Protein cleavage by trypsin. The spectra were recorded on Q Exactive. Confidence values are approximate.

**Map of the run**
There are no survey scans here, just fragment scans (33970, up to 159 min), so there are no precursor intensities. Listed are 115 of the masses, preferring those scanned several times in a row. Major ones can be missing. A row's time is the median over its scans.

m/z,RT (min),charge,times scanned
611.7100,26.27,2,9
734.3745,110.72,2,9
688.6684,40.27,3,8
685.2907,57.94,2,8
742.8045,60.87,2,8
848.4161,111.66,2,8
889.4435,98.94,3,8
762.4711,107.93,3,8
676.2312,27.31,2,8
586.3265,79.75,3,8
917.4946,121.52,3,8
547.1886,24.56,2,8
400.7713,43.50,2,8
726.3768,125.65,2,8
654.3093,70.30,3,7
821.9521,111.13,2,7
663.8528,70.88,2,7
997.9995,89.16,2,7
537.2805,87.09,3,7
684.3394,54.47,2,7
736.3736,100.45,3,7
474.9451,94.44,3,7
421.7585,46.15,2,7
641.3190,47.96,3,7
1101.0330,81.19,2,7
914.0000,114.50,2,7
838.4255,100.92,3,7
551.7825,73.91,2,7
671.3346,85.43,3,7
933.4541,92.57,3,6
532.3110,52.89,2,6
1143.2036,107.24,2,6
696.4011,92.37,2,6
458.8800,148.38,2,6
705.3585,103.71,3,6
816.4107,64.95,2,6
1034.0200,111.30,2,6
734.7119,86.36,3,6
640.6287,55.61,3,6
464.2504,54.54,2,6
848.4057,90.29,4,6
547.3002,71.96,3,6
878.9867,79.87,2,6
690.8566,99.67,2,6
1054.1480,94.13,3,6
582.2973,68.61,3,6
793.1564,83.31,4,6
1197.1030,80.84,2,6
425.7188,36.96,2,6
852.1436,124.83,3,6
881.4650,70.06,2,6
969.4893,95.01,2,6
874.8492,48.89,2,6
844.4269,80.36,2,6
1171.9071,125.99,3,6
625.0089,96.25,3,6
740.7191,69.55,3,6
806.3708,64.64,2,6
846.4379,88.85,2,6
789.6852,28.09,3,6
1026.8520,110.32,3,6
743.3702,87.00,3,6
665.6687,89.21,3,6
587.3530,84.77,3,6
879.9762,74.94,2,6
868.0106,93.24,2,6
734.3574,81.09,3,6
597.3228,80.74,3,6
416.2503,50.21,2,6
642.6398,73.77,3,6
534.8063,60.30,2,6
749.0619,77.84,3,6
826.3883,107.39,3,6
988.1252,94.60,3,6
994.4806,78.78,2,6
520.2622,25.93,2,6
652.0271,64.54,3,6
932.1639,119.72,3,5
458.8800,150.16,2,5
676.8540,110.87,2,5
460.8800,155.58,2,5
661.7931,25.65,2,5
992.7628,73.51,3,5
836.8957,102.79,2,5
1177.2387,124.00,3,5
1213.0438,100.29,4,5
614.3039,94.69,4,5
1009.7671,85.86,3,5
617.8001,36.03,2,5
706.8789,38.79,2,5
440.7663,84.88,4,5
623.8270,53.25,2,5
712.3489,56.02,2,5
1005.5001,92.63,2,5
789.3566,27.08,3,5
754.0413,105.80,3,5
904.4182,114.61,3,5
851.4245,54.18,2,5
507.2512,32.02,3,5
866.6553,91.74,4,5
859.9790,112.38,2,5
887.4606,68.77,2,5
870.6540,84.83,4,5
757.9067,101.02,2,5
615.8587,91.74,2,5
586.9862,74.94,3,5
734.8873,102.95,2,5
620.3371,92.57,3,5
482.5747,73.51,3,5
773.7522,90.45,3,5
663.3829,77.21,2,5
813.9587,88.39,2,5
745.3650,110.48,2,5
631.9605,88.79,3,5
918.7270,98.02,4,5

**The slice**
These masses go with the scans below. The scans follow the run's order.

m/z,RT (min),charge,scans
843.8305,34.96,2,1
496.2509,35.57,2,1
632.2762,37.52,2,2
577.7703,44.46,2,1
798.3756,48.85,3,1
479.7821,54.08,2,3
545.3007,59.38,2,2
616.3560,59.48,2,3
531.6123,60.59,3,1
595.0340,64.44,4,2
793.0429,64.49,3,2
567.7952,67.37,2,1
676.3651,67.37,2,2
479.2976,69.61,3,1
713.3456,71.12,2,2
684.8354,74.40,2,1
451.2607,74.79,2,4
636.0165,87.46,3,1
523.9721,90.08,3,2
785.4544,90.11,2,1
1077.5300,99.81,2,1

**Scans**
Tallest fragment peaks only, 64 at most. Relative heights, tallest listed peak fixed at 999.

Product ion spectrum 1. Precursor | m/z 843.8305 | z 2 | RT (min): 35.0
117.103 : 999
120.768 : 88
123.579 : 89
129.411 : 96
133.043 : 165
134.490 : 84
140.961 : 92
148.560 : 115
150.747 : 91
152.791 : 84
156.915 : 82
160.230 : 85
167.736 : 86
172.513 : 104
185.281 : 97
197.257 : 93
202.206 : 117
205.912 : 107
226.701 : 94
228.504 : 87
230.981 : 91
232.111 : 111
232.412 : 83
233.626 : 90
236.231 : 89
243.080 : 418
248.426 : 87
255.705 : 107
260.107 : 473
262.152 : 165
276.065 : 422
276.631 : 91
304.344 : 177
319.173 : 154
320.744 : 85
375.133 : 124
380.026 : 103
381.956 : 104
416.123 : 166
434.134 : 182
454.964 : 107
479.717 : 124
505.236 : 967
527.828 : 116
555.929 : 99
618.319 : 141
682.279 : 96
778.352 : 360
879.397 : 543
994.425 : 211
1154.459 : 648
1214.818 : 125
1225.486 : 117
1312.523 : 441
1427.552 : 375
Fragment assignments:
y2 262.152
y3 319.173
y5 505.236
y6 618.319
y7 778.352
y8 879.397
y9 994.425
y10 1154.459
y11 1225.486
y12 1312.523
y13 1427.552
b2 260.107
b3 375.133
a2 232.111
int C[Carbamidomethyl]D 276.065
int C[Carbamidomethyl]DSA 434.134
imm(C(cam)) 133.043
Candidates:
#1 VC[Carbamidomethyl]DSAC[Carbamidomethyl]DTC[Carbamidomethyl]IGEGSR - 0.99

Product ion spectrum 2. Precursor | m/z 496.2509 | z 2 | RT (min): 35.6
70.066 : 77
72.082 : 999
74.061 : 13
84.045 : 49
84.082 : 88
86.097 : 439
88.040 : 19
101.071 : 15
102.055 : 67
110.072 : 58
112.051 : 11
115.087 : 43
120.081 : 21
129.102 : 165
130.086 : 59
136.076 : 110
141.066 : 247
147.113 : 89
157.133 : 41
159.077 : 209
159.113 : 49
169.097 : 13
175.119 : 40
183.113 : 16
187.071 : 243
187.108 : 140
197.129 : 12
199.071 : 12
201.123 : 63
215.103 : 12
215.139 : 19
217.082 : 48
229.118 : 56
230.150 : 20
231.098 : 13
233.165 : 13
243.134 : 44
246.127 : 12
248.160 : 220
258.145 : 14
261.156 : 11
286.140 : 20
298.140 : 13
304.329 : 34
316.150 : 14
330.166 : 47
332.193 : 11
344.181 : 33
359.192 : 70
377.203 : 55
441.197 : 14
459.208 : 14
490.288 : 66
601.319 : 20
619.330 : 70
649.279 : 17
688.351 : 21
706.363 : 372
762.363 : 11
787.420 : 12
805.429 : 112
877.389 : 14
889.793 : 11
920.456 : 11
Fragment assignments:
y1 147.113
y2 248.160
y3 377.203
y4 490.288
y5 619.330
y6 706.363
y7 805.429
y8 920.456
b2 187.071
b3 286.140
y1-H2O 129.102
y1-NH3 130.086
y2-H2O 230.150
y3-H2O 359.192
y5-H2O 601.319
y6-H2O 688.351
y7-H2O 787.420
a2 159.077
a3 258.145
int VS-CO 159.113
int VS-H2O 169.097
int VS 187.108
int SE-H2O 199.071
int DV 215.103
int EL-CO 215.139
int SE 217.082
int ET 231.098
int EL 243.134
int VSE-H2O 298.140
int VSE 316.150
int SEL 330.166
int LET 344.181
int SELE 459.208
imm(V) 72.082
imm(T) 74.061
imm(E-H2O) 84.045
imm(K-NH3) 84.082
imm(L/I) 86.097
imm(D) 88.040
imm(E) 102.055
Candidates:
#1 ADVSELETK - 0.99

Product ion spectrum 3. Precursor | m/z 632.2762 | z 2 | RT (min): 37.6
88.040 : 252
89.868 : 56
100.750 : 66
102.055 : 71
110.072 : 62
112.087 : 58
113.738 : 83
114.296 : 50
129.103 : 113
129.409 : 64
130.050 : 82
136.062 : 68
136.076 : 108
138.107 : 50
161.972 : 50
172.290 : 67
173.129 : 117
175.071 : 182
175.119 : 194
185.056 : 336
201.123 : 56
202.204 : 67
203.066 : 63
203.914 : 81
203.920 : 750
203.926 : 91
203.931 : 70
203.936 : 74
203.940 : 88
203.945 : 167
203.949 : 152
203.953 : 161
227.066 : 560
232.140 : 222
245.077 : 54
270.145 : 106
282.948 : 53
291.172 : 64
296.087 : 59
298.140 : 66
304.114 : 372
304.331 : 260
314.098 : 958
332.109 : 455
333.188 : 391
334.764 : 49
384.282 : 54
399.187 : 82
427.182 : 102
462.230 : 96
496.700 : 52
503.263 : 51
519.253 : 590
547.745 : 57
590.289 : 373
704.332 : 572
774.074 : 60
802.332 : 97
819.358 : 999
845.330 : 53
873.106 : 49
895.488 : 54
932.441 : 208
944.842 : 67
Fragment assignments:
y1 175.119
y2 232.140
y3 333.188
y4 462.230
y5 519.253
y6 590.289
y7 704.332
y8 819.358
y9 932.441
b1 130.050
b2 245.077
b3 332.109
b2-H2O 227.066
b3-H2O 314.098
b4-H2O 427.182
a1 102.055
a3 304.114
int SL-CO 173.129
int DS-CO 175.071
int DS-H2O 185.056
int SL 201.123
int DS 203.066
imm(D) 88.040
imm(R-NH3) 112.087
Candidates:
#1 [Acetyl]-SDSLDNAGETGR - 0.99

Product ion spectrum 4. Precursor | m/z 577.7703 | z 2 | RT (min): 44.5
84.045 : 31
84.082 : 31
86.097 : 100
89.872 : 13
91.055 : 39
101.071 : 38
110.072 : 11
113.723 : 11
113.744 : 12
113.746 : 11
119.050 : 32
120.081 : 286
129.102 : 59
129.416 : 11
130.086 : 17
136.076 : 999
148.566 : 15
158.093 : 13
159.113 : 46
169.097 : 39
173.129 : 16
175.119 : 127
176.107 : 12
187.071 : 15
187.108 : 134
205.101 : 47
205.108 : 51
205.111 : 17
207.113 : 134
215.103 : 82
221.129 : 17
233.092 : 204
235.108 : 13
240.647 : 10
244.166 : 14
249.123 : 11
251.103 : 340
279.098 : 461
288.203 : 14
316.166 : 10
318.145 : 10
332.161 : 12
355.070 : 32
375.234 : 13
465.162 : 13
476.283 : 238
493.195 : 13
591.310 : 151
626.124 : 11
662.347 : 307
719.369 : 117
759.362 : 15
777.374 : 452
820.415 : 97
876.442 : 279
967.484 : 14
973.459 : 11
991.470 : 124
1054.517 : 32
Fragment assignments:
y1 175.119
y2 288.203
y3 375.234
y4 476.283
y5 591.310
y6 662.347
y7 777.374
y8 876.442
y9 991.470
b2 279.098
b4 493.195
y1-NH3 158.093
y7-H2O 759.362
y9-H2O 973.459
a2 251.103
int DA 187.071
int DV 215.103
imm(L/I) 86.097
imm(Y) 136.076
Candidates:
#1 YDVDADTSIR - 0.99
Apparently also in the isolation window: VSFTGSTEVAR, charge 2, m/z 577.30; its peaks: b2 187.108, y7 719.369, y8 820.415, y9 967.484, y10 1054.517

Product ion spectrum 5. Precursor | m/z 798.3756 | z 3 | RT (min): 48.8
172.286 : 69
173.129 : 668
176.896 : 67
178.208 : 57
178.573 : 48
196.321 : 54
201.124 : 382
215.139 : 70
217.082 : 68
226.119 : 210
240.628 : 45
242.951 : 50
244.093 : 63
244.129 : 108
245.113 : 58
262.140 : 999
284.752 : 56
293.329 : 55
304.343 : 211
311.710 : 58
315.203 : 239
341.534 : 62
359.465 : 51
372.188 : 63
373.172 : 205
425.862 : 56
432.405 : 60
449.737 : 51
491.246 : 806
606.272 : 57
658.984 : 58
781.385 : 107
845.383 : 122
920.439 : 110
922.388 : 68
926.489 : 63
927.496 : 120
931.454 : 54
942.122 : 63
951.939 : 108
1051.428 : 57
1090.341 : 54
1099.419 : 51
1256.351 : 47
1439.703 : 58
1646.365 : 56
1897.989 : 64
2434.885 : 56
Fragment assignments:
y2 262.140
y4 491.246
y5 606.272
y8 922.388
y9 1051.428
b2 201.124
b7 845.383
b16²⁺ 951.939
y2-H2O 244.129
y2-NH3 245.113
y3-H2O 372.188
y3-NH3 373.172
b7-CH4SO 781.385
a2 173.129
int DT 217.082
int QD 244.093
Candidates:
#1 SLEPM[Oxidation]RDLIRDEC[Carbamidomethyl]GVDTQDK - 0.90

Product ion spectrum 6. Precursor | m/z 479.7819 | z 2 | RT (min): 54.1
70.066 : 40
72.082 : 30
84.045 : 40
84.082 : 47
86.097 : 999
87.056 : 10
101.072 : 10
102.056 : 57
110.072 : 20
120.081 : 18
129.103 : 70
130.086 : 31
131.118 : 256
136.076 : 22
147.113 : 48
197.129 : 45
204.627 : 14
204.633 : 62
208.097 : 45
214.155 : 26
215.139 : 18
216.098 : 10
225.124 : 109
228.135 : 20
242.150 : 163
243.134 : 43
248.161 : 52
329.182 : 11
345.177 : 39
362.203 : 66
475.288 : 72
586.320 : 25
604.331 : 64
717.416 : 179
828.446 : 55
Fragment assignments:
y1 147.113
y2 248.161
y3 362.203
y4 475.288
y5 604.331
y6 717.416
b2 242.150
y1-H2O 129.103
y1-NH3 130.086
y3-NH3 345.177
y5-H2O 586.320
y7-NH3 828.446
b2-NH3 225.124
a2 214.155
int LE-CO 215.139
int NT 216.098
int LN 228.135
int LE 243.134
int LNT 329.182
imm(E-H2O) 84.045
imm(K-NH3) 84.082
imm(L/I) 86.097
imm(N) 87.056
imm(Q) 101.072
imm(E) 102.056
Candidates:
#1 LQLELNTK - 0.99

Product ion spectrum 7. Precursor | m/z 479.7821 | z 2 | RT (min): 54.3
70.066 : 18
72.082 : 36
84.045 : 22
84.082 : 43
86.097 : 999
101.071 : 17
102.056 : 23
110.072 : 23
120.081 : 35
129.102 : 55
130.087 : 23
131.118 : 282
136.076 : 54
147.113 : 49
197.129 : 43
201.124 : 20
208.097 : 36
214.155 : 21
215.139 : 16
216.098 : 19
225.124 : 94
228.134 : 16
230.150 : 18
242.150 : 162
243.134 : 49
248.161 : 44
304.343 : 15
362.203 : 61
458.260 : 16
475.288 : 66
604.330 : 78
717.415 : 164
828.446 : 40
The same precursor as scan 6 and at about the same time. Shared peaks include scan 6's b2, y1, y2, y3, y4, y5 and y6.
Fragment assignments:
y1 147.113
y2 248.161
y3 362.203
y4 475.288
y5 604.330
y6 717.415
b2 242.150
y1-H2O 129.102
y1-NH3 130.087
y2-H2O 230.150
y4-NH3 458.260
y7-NH3 828.446
b2-NH3 225.124
a2 214.155
int LE-CO 215.139
int NT 216.098
int LN 228.134
int LE 243.134
imm(E-H2O) 84.045
imm(K-NH3) 84.082
imm(L/I) 86.097
imm(Q) 101.071
imm(E) 102.056
Candidates:
#1 LQLELNTK - 0.99

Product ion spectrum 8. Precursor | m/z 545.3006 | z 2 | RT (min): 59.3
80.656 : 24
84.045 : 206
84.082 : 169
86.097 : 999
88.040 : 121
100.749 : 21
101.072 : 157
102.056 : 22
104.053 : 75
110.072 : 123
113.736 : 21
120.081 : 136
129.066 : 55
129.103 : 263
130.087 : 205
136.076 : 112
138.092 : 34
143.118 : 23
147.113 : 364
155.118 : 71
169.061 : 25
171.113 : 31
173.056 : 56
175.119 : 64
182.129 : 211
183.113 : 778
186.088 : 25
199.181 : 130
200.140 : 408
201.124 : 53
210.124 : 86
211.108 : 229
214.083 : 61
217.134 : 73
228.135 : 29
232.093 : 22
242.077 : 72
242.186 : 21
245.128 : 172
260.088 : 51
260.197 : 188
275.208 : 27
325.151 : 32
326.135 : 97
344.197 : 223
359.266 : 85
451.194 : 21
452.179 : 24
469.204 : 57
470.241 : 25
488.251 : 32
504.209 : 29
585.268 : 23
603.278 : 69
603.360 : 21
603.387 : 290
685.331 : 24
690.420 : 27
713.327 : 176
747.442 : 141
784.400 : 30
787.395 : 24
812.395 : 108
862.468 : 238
Fragment assignments:
y1 147.113
y2 260.197
y3 359.266
y5 603.387
y6 690.420
y7 747.442
y8 862.468
b2 228.135
y1-H2O 129.103
y1-NH3 130.087
y2-H2O 242.186
b2-H2O 210.124
b2-NH3 211.108
b3-H2O 325.151
b3-NH3 326.135
b5-H2O 469.204
b7-H2O 713.327
b8-H2O 812.395
a1 101.072
a2 200.140
int DG 173.056
int PF-CO 217.134
int DGS-H2O 242.077
int PF 245.128
int DGS 260.088
int PFV 344.197
imm(Q-NH3) 84.045
imm(K-NH3) 84.082
imm(L/I) 86.097
imm(D) 88.040
imm(F) 120.081
Candidates:
#1 QVDGSPFVIK - 0.99

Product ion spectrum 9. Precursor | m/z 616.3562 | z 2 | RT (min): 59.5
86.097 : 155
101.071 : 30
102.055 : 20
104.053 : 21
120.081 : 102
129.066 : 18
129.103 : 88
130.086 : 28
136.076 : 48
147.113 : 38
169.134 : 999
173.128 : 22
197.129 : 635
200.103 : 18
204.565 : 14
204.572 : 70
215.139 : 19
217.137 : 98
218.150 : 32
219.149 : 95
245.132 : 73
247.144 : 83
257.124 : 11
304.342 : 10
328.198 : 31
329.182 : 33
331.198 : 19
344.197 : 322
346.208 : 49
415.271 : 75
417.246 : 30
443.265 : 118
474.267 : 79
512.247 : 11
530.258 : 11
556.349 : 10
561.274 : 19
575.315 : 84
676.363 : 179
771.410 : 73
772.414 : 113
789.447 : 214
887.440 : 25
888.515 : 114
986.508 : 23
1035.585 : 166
Fragment assignments:
y1 147.113
y2 218.150
y3 346.208
y4 417.246
y5 474.267
y6 575.315
y7 676.363
y8 789.447
y9 888.515
y10 1035.585
b2 197.129
b3 344.197
b4 443.265
b5 556.349
y1-H2O 129.103
y1-NH3 130.086
y3-H2O 328.198
y3-NH3 329.182
y8-NH3 772.414
a2 169.134
a4 415.271
int GA 129.066
int AQ 200.103
int IT 215.139
int VF-CO 219.149
int VF 247.144
int GAQ 257.124
imm(L/I) 86.097
imm(Q) 101.071
imm(F) 120.081
Candidates:
#1 PVFVITTGAQAK - 0.99

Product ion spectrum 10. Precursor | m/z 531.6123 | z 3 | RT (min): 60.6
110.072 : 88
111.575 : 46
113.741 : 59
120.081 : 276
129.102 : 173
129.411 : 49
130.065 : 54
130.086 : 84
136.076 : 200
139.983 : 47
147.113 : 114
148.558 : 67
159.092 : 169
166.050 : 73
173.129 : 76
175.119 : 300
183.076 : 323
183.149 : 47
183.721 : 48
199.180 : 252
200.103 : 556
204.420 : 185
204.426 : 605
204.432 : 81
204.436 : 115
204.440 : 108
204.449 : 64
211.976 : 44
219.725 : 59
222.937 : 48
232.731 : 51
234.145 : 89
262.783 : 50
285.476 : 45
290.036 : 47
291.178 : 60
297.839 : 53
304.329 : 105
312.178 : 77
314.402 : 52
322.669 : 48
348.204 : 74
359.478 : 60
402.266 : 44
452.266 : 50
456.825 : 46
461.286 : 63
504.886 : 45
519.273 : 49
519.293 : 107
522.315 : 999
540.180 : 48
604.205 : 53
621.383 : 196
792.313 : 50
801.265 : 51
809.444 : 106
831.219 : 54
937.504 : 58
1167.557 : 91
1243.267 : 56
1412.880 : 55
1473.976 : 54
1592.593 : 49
Fragment assignments:
y1 175.119
y2 312.178
y4 522.315
y5 621.383
y7 809.444
y8 937.504
y10 1167.557
b2 200.103
b2-NH3 183.076
int PLH 348.204
imm(H) 110.072
Candidates:
#1 AQILDDQGMVPLHR - 0.99

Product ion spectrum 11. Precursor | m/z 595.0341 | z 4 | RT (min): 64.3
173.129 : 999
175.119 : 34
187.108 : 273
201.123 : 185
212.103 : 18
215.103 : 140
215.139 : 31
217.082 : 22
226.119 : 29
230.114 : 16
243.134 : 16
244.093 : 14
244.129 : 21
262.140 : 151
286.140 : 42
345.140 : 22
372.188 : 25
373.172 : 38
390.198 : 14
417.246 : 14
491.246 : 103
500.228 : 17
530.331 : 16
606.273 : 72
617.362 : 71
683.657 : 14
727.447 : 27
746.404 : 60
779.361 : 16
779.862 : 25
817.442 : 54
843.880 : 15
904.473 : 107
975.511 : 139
Against scan 5, this peptide measures about 16.00 Da lighter. Recurring here: that scan's b2, y2, y4 and y5.
Fragment assignments:
y2 262.140
y3 390.198
y4 491.246
y5 606.273
b2 201.123
y2-H2O 244.129
y3-H2O 372.188
y3-NH3 373.172
a2 173.129
int TQ-H2O 212.103
int LE-CO 215.139
int DT 217.082
int TQ 230.114
int LE 243.134
int QD 244.093
int DTQ 345.140
int PMRD 500.228
Candidates:
#1 SLEPMRDLIRDEC[Carbamidomethyl]GVDTQDK - 0.90
Apparently also in the isolation window: DVASAESLLER, charge 2, m/z 595.31; its peaks: y1 175.119, b2 215.103, b3 286.140, y3 417.246, y4 530.331, y5 617.362, y6 746.404, y7 817.442, y8 904.473, y9 975.511

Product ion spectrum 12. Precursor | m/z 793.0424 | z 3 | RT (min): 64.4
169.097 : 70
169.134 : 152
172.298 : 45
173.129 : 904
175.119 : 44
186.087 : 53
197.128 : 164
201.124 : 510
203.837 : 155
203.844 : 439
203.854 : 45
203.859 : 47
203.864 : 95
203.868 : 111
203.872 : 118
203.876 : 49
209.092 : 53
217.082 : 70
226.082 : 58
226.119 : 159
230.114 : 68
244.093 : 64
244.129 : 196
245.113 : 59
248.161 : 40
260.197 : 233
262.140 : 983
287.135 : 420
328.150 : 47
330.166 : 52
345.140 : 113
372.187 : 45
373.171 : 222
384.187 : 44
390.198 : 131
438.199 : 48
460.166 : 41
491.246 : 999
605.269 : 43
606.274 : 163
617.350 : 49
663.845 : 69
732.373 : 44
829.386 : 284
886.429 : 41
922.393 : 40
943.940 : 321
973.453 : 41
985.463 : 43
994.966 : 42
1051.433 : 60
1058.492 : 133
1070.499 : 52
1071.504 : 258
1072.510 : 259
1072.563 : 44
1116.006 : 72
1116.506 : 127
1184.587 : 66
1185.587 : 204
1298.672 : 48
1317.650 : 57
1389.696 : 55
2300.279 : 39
Same neutral mass as scan 11, in a different charge state and at about the same time. Shared peaks include scan 11's b2, y2, y3, y4 and y5.
Fragment assignments:
y2 262.140
y3 390.198
y4 491.246
y5 606.274
y8 922.393
y9 1051.433
b2 201.124
b3 330.166
b7 829.386
b11²⁺ 663.845
b15²⁺ 886.429
b16²⁺ 943.940
b18²⁺ 1058.492
b19²⁺ 1116.006
y2-H2O 244.129
y2-NH3 245.113
y3-H2O 372.187
y3-NH3 373.171
b17-H2O²⁺ 985.463
a2 173.129
int DT 217.082
int TQ 230.114
int QD 244.093
int DTQ 345.140
int DTQD 460.166
b19²⁺+i 1116.506
Candidates:
#1 SLEPMRDLIRDEC[Carbamidomethyl]GVDTQDK - 0.99

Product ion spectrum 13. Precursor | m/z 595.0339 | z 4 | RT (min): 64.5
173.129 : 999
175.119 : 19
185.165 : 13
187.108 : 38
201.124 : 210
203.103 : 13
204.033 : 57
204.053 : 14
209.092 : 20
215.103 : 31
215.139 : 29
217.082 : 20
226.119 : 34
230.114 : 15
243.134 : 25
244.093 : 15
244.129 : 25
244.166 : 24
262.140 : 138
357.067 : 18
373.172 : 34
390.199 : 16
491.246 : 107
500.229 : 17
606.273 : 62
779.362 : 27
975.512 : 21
Same precursor as scan 11 and at about the same time. Recurring here: that scan's b2, y2, y3, y4 and y5.
Fragment assignments:
y2 262.140
y3 390.199
y4 491.246
y5 606.273
b2 201.124
y2-H2O 244.129
y3-NH3 373.172
a2 173.129
int VD-CO 187.108
int VD 215.103
int LE-CO 215.139
int DT 217.082
int TQ 230.114
int LE 243.134
int QD 244.093
int PMRD 500.229
Candidates:
#1 SLEPMRDLIRDEC[Carbamidomethyl]GVDTQDK - 0.90

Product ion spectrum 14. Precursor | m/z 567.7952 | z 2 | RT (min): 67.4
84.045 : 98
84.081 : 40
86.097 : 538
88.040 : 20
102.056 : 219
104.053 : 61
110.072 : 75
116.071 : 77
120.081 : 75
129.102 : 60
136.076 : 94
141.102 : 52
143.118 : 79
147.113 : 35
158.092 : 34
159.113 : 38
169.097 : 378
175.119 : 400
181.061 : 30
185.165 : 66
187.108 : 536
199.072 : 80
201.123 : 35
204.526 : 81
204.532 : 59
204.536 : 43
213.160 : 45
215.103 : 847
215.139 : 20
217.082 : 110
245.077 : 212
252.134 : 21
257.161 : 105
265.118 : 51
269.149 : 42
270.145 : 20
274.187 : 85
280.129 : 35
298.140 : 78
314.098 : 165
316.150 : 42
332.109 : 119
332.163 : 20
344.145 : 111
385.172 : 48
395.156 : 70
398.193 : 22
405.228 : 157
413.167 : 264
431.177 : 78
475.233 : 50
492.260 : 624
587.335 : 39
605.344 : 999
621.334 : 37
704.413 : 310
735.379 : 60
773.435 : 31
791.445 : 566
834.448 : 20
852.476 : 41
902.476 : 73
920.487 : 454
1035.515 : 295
Fragment assignments:
y1 175.119
y2 274.187
y3 405.228
y4 492.260
y5 605.344
y6 704.413
y7 791.445
y8 920.487
y9 1035.515
b2 215.103
b3 344.145
b4 431.177
y1-NH3 158.092
y2-NH3 257.161
y4-NH3 475.233
y5-H2O 587.335
y7-H2O 773.435
y8-H2O 902.476
b4-H2O 413.167
a2 187.108
a3 316.150
int VL-CO 185.165
int ES-H2O 199.072
int LS 201.123
int VL 213.160
int ES 217.082
int DE 245.077
int DES-H2O 314.098
int DES 332.109
int LSM 332.163
imm(E-H2O) 84.045
imm(L/I) 86.097
imm(D) 88.040
imm(E) 102.056
imm(M) 104.053
Candidates:
#1 VDESVLSMVR - 0.99

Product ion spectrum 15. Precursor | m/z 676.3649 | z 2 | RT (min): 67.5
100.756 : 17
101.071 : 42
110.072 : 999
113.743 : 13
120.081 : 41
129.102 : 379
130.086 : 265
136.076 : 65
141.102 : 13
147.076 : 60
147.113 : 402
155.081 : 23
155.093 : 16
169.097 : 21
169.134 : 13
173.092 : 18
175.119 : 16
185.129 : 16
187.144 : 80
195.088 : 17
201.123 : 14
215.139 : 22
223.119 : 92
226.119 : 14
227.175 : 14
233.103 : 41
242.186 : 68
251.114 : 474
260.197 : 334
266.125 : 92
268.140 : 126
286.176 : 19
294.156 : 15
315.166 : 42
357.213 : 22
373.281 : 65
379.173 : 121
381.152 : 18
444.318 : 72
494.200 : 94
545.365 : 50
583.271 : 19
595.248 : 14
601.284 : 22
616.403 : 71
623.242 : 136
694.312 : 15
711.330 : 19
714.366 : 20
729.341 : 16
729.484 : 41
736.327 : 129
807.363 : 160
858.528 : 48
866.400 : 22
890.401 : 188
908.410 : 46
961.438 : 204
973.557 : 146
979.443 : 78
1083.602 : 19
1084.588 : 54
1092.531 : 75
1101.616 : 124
Fragment assignments:
y1 147.113
y2 260.197
y3 373.281
y4 444.318
y5 545.365
y6 616.403
y7 729.484
y8 858.528
y9 973.557
y10 1101.616
b2 251.114
b3 379.173
b4 494.200
b5 623.242
b6 736.327
b7 807.363
b8 908.410
b9 979.443
b10 1092.531
y1-H2O 129.102
y1-NH3 130.086
y2-H2O 242.186
y10-H2O 1083.602
y10-NH3 1084.588
b2-H2O 233.103
b8-H2O 890.401
b9-H2O 961.438
a2 223.119
a5 595.248
int AT-H2O 155.081
int AT 173.092
int LA 185.129
int IL 227.175
int HQ 266.125
int LAT 286.176
int LATA 357.213
int HQD 381.152
imm(Q) 101.071
imm(H) 110.072
Candidates:
#1 [Acetyl]-AHQDELATAILK - 0.99

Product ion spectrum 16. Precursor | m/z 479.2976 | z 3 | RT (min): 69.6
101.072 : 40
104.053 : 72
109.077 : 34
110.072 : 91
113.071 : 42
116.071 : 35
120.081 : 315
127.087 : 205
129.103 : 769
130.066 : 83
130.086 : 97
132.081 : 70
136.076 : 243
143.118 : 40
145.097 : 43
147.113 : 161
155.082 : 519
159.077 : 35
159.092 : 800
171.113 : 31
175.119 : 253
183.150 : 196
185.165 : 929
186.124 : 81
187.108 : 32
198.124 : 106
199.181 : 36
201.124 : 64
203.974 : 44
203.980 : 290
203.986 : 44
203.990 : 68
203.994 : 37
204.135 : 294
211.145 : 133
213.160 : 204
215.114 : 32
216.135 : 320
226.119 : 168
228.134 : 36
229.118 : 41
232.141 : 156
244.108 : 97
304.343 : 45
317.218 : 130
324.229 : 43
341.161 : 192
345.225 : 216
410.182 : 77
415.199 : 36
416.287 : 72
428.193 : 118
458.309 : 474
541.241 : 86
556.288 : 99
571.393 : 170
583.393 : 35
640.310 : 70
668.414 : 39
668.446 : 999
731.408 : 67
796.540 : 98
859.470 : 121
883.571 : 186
Fragment assignments:
y1 175.119
y2 232.141
y3 345.225
y4 458.309
y5 571.393
y6 668.446
y7 796.540
y8 883.571
b2 213.160
y2-NH3 215.114
a2 185.165
int PG-CO 127.087
int IG-CO 143.118
int PG 155.082
int IG 171.113
int PI-CO 183.150
int SK-H2O 198.124
int PI 211.145
int SK 216.135
int GW 244.108
int PII 324.229
int PGW 341.161
int PGWS 428.193
int PGWSK 556.288
imm(W) 159.092
Candidates:
#1 LVPGWSKPIIIGR - 0.99

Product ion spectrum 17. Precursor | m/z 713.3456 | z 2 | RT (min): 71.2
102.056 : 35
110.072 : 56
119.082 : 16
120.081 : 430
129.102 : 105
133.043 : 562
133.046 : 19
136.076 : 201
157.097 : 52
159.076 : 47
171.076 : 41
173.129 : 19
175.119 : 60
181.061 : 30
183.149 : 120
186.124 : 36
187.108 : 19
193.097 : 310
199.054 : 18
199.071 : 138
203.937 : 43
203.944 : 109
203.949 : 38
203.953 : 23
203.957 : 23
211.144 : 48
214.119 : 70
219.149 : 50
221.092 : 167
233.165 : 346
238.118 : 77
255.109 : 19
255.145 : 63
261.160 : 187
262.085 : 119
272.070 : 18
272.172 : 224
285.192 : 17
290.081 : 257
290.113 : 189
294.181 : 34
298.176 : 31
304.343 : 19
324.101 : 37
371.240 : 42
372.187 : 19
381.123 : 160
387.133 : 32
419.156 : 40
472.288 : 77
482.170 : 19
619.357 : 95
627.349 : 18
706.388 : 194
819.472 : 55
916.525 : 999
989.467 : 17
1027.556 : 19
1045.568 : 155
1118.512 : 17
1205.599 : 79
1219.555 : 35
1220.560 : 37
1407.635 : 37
Fragment assignments:
y1 175.119
y2 272.172
y3 371.240
y4 472.288
y5 619.357
y6 706.388
y7 819.472
y8 916.525
y9 1045.568
y10 1205.599
b2 221.092
b3 381.123
y2-NH3 255.145
y9-H2O 1027.556
a2 193.097
int PI-CO 183.149
int PI 211.144
int C[Carbamidomethyl]E-CO 262.085
int C[Carbamidomethyl]E-H2O 272.070
int C[Carbamidomethyl]E 290.081
int PIS 298.176
int YC[Carbamidomethyl] 324.101
int C[Carbamidomethyl]EP 387.133
imm(E) 102.056
imm(F) 120.081
imm(C(cam)) 133.043
imm(Y) 136.076
Candidates:
#1 GYC[Carbamidomethyl]EPISFTVPR - 0.99
Apparently also in the isolation window: IFVGGVSASTTEDDLTNHFK, charge 3, m/z 713.35; its peaks: b2 261.160, y2 294.181, y8 989.467, y9 1118.512, y10 1219.555, y12 1407.635

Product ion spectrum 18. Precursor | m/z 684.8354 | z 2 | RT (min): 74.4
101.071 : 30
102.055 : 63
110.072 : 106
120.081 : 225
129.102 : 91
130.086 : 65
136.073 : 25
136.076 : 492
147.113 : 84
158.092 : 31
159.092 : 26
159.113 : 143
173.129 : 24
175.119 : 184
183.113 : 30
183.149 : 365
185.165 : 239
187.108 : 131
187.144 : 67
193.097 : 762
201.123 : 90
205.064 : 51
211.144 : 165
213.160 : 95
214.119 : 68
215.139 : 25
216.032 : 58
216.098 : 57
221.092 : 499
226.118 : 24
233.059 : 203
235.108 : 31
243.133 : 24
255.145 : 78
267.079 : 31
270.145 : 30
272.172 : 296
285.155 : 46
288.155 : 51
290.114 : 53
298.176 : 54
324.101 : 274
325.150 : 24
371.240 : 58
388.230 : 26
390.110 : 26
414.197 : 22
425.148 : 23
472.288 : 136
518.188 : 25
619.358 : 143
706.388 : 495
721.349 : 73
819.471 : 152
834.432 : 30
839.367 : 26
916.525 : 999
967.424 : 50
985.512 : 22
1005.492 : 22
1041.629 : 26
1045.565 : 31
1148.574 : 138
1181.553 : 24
Relative to scan 17, this peptide measures about 57.02 Da lighter. Shared peaks include that scan's y2, y3, y4, y5, y6, y7, y8 and y9. Shifted by that mass: scan 17's b3 to 324.101, y10 to 1148.574.
Fragment assignments:
y1 175.119
y2 272.172
y3 371.240
y4 472.288
y5 619.358
y6 706.388
y7 819.471
y8 916.525
y9 1045.565
y10 1148.574
b2 221.092
b3 324.101
y1-NH3 158.092
y2-NH3 255.145
a2 193.097
int IS-CO 173.129
int IS-H2O 183.113
int PI-CO 183.149
int IS 201.123
int CE-CO 205.064
int PI 211.144
int CE 233.059
int SF 235.108
int YC 267.079
int PIS 298.176
imm(E) 102.055
imm(F) 120.081
imm(Y) 136.076
Candidates:
#1 GYCEPISFTVPR - 0.99

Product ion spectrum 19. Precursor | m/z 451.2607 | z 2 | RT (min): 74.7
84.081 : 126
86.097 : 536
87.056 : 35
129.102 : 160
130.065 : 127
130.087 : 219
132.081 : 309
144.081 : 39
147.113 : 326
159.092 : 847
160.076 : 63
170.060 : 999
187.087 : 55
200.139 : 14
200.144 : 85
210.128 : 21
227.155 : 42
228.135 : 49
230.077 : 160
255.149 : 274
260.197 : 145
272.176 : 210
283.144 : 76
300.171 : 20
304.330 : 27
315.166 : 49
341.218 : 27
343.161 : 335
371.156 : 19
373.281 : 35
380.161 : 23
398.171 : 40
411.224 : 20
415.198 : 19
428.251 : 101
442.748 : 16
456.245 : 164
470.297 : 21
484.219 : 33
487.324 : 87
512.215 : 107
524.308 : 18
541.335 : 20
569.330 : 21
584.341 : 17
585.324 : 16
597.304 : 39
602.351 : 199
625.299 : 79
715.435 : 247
Fragment assignments:
y1 147.113
y2 260.197
y3 373.281
y4 487.324
y5 602.351
y6 715.435
b2 300.171
b3 415.198
y1-H2O 129.102
y1-NH3 130.087
y4-NH3 470.297
y5-H2O 584.341
y5-NH3 585.324
b4-NH3 512.215
b5-NH3 625.299
a2 272.176
p-NH3²⁺ 442.748
int NL-CO 200.139
int NL 228.135
int DN 230.077
int NLL 341.218
int LDN 343.161
int LDNL 456.245
imm(K-NH3) 84.081
imm(L/I) 86.097
imm(N) 87.056
imm(W) 159.092
Candidates:
#1 WLDNLLK - 0.99

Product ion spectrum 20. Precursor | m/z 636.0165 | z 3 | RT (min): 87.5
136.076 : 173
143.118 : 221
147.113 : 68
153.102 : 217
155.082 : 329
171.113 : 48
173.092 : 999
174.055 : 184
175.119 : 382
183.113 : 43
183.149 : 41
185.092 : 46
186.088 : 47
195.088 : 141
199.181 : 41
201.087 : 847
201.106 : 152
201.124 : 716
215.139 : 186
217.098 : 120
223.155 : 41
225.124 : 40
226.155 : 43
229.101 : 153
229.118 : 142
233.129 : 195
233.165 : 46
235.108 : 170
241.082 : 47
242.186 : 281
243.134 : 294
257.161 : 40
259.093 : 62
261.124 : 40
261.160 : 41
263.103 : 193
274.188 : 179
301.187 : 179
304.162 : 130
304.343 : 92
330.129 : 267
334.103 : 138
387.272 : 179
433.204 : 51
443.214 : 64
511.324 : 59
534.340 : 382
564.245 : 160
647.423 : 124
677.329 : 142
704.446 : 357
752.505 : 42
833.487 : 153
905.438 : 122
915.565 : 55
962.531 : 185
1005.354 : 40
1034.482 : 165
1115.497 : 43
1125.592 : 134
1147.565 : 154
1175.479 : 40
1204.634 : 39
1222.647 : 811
Fragment assignments:
y1 175.119
y2 274.188
y3 387.272
y4 534.340
y5 647.423
y6 704.446
y7 833.487
y8 962.531
y9 1125.592
y10 1222.647
b2 201.087
b3 330.129
b4 443.214
y2-NH3 257.161
y10-H2O 1204.634
a2 173.092
int GL-CO 143.118
int GL 171.113
int EL-CO 215.139
int EL-H2O 225.124
int KP 226.155
int PY-CO 233.129
int LF-CO 233.165
int EE-H2O 241.082
int LK 242.186
int EL 243.134
int EE 259.093
int PY 261.124
int LF 261.160
imm(Y) 136.076
Candidates:
#1 AEELLKPYEEGLFLVR - 0.99

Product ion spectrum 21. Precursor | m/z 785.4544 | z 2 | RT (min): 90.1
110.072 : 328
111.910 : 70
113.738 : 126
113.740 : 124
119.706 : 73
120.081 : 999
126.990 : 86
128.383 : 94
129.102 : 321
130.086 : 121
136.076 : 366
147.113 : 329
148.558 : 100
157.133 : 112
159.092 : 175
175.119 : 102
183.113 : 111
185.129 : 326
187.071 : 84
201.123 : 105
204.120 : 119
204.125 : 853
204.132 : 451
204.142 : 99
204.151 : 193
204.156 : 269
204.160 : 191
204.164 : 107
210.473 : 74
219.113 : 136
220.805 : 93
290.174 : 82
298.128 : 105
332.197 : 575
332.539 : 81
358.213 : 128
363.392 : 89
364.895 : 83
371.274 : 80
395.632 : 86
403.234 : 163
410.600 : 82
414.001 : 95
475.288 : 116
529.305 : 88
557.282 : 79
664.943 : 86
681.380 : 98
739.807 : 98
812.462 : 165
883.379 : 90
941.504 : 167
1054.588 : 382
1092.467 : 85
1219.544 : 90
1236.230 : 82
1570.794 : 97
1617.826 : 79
Fragment assignments:
y1 147.113
y4 475.288
y7 812.462
y8 941.504
y9 1054.588
b2 185.129
b3 332.197
b4 403.234
y1-H2O 129.102
y1-NH3 130.086
a2 157.133
imm(H) 110.072
imm(F) 120.081
Candidates:
#1 LAFAIIEHLSSQLK - 0.99

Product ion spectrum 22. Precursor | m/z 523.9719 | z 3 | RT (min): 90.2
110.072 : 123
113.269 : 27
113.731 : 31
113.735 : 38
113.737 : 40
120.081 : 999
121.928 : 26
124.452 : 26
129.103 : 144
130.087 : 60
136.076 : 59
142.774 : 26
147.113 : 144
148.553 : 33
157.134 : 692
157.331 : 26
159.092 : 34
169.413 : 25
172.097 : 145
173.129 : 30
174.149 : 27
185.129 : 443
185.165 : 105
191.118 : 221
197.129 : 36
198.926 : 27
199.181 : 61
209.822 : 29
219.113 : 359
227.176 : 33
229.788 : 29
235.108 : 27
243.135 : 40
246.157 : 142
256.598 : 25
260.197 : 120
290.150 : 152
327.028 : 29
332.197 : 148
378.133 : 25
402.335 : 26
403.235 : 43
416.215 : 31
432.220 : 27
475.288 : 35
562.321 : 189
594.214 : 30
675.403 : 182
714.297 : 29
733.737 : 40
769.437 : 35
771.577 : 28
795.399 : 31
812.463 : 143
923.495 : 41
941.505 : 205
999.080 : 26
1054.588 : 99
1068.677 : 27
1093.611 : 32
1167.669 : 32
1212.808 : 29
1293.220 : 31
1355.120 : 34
Same neutral mass as scan 21, in a different charge state and at about the same time. Shared peaks include scan 21's b2, b3, b4, y1, y4, y7, y8 and y9.
Fragment assignments:
y1 147.113
y2 260.197
y4 475.288
y5 562.321
y6 675.403
y7 812.463
y8 941.505
y9 1054.588
y10 1167.669
b2 185.129
b3 332.197
b4 403.235
y1-H2O 129.103
y1-NH3 130.087
y8-H2O 923.495
a2 157.134
int AF-CO 191.118
int II-CO 199.181
int AF 219.113
int II 227.176
int IE 243.135
int AFA 290.150
int LSSQ 416.215
imm(H) 110.072
imm(F) 120.081
Candidates:
#1 LAFAIIEHLSSQLK - 0.99

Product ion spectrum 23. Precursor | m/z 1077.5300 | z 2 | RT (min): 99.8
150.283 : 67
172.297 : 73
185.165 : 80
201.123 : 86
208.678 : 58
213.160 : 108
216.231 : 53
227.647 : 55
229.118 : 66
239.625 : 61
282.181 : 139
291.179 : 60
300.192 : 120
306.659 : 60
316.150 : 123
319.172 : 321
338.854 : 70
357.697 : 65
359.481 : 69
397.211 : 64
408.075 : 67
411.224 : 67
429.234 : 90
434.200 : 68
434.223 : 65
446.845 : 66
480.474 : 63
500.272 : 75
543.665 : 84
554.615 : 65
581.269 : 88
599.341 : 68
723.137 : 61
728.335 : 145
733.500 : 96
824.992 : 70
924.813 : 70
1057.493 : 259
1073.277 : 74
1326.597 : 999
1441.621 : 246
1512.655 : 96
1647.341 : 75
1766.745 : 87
Fragment assignments:
y3 319.172
y4 434.200
y5 581.269
y6 728.335
y9 1057.493
y12 1326.597
y13 1441.621
y14 1512.655
b2 213.160
b3 300.192
b3-H2O 282.181
a2 185.165
int SL 201.123
int LD 229.118
int SLD 316.150
int LADP 397.211
int SLDL 429.234
Candidates:
#1 IVSLDLADPGDSLEFFDSGR via the M+1 peak - 0.99

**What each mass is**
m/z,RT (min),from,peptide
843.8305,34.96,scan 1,VC[Carbamidomethyl]DSAC[Carbamidomethyl]DTC[Carbamidomethyl]IGEGSR
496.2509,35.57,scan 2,ADVSELETK
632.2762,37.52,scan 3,[Acetyl]-SDSLDNAGETGR
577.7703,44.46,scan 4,YDVDADTSIR
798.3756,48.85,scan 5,SLEPM[Oxidation]RDLIRDEC[Carbamidomethyl]GVDTQDK
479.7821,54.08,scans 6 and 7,LQLELNTK
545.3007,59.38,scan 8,QVDGSPFVIK
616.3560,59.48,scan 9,PVFVITTGAQAK
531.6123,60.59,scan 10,AQILDDQGMVPLHR
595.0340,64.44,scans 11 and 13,SLEPMRDLIRDEC[Carbamidomethyl]GVDTQDK
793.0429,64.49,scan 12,SLEPMRDLIRDEC[Carbamidomethyl]GVDTQDK
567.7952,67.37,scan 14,VDESVLSMVR
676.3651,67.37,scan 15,[Acetyl]-AHQDELATAILK
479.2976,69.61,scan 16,LVPGWSKPIIIGR
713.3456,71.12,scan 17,GYC[Carbamidomethyl]EPISFTVPR
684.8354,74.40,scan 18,GYCEPISFTVPR
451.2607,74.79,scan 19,WLDNLLK
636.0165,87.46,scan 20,AEELLKPYEEGLFLVR
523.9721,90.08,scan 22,LAFAIIEHLSSQLK
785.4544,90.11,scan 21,LAFAIIEHLSSQLK
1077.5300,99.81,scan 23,IVSLDLADPGDSLEFFDSGR via the M+1 peak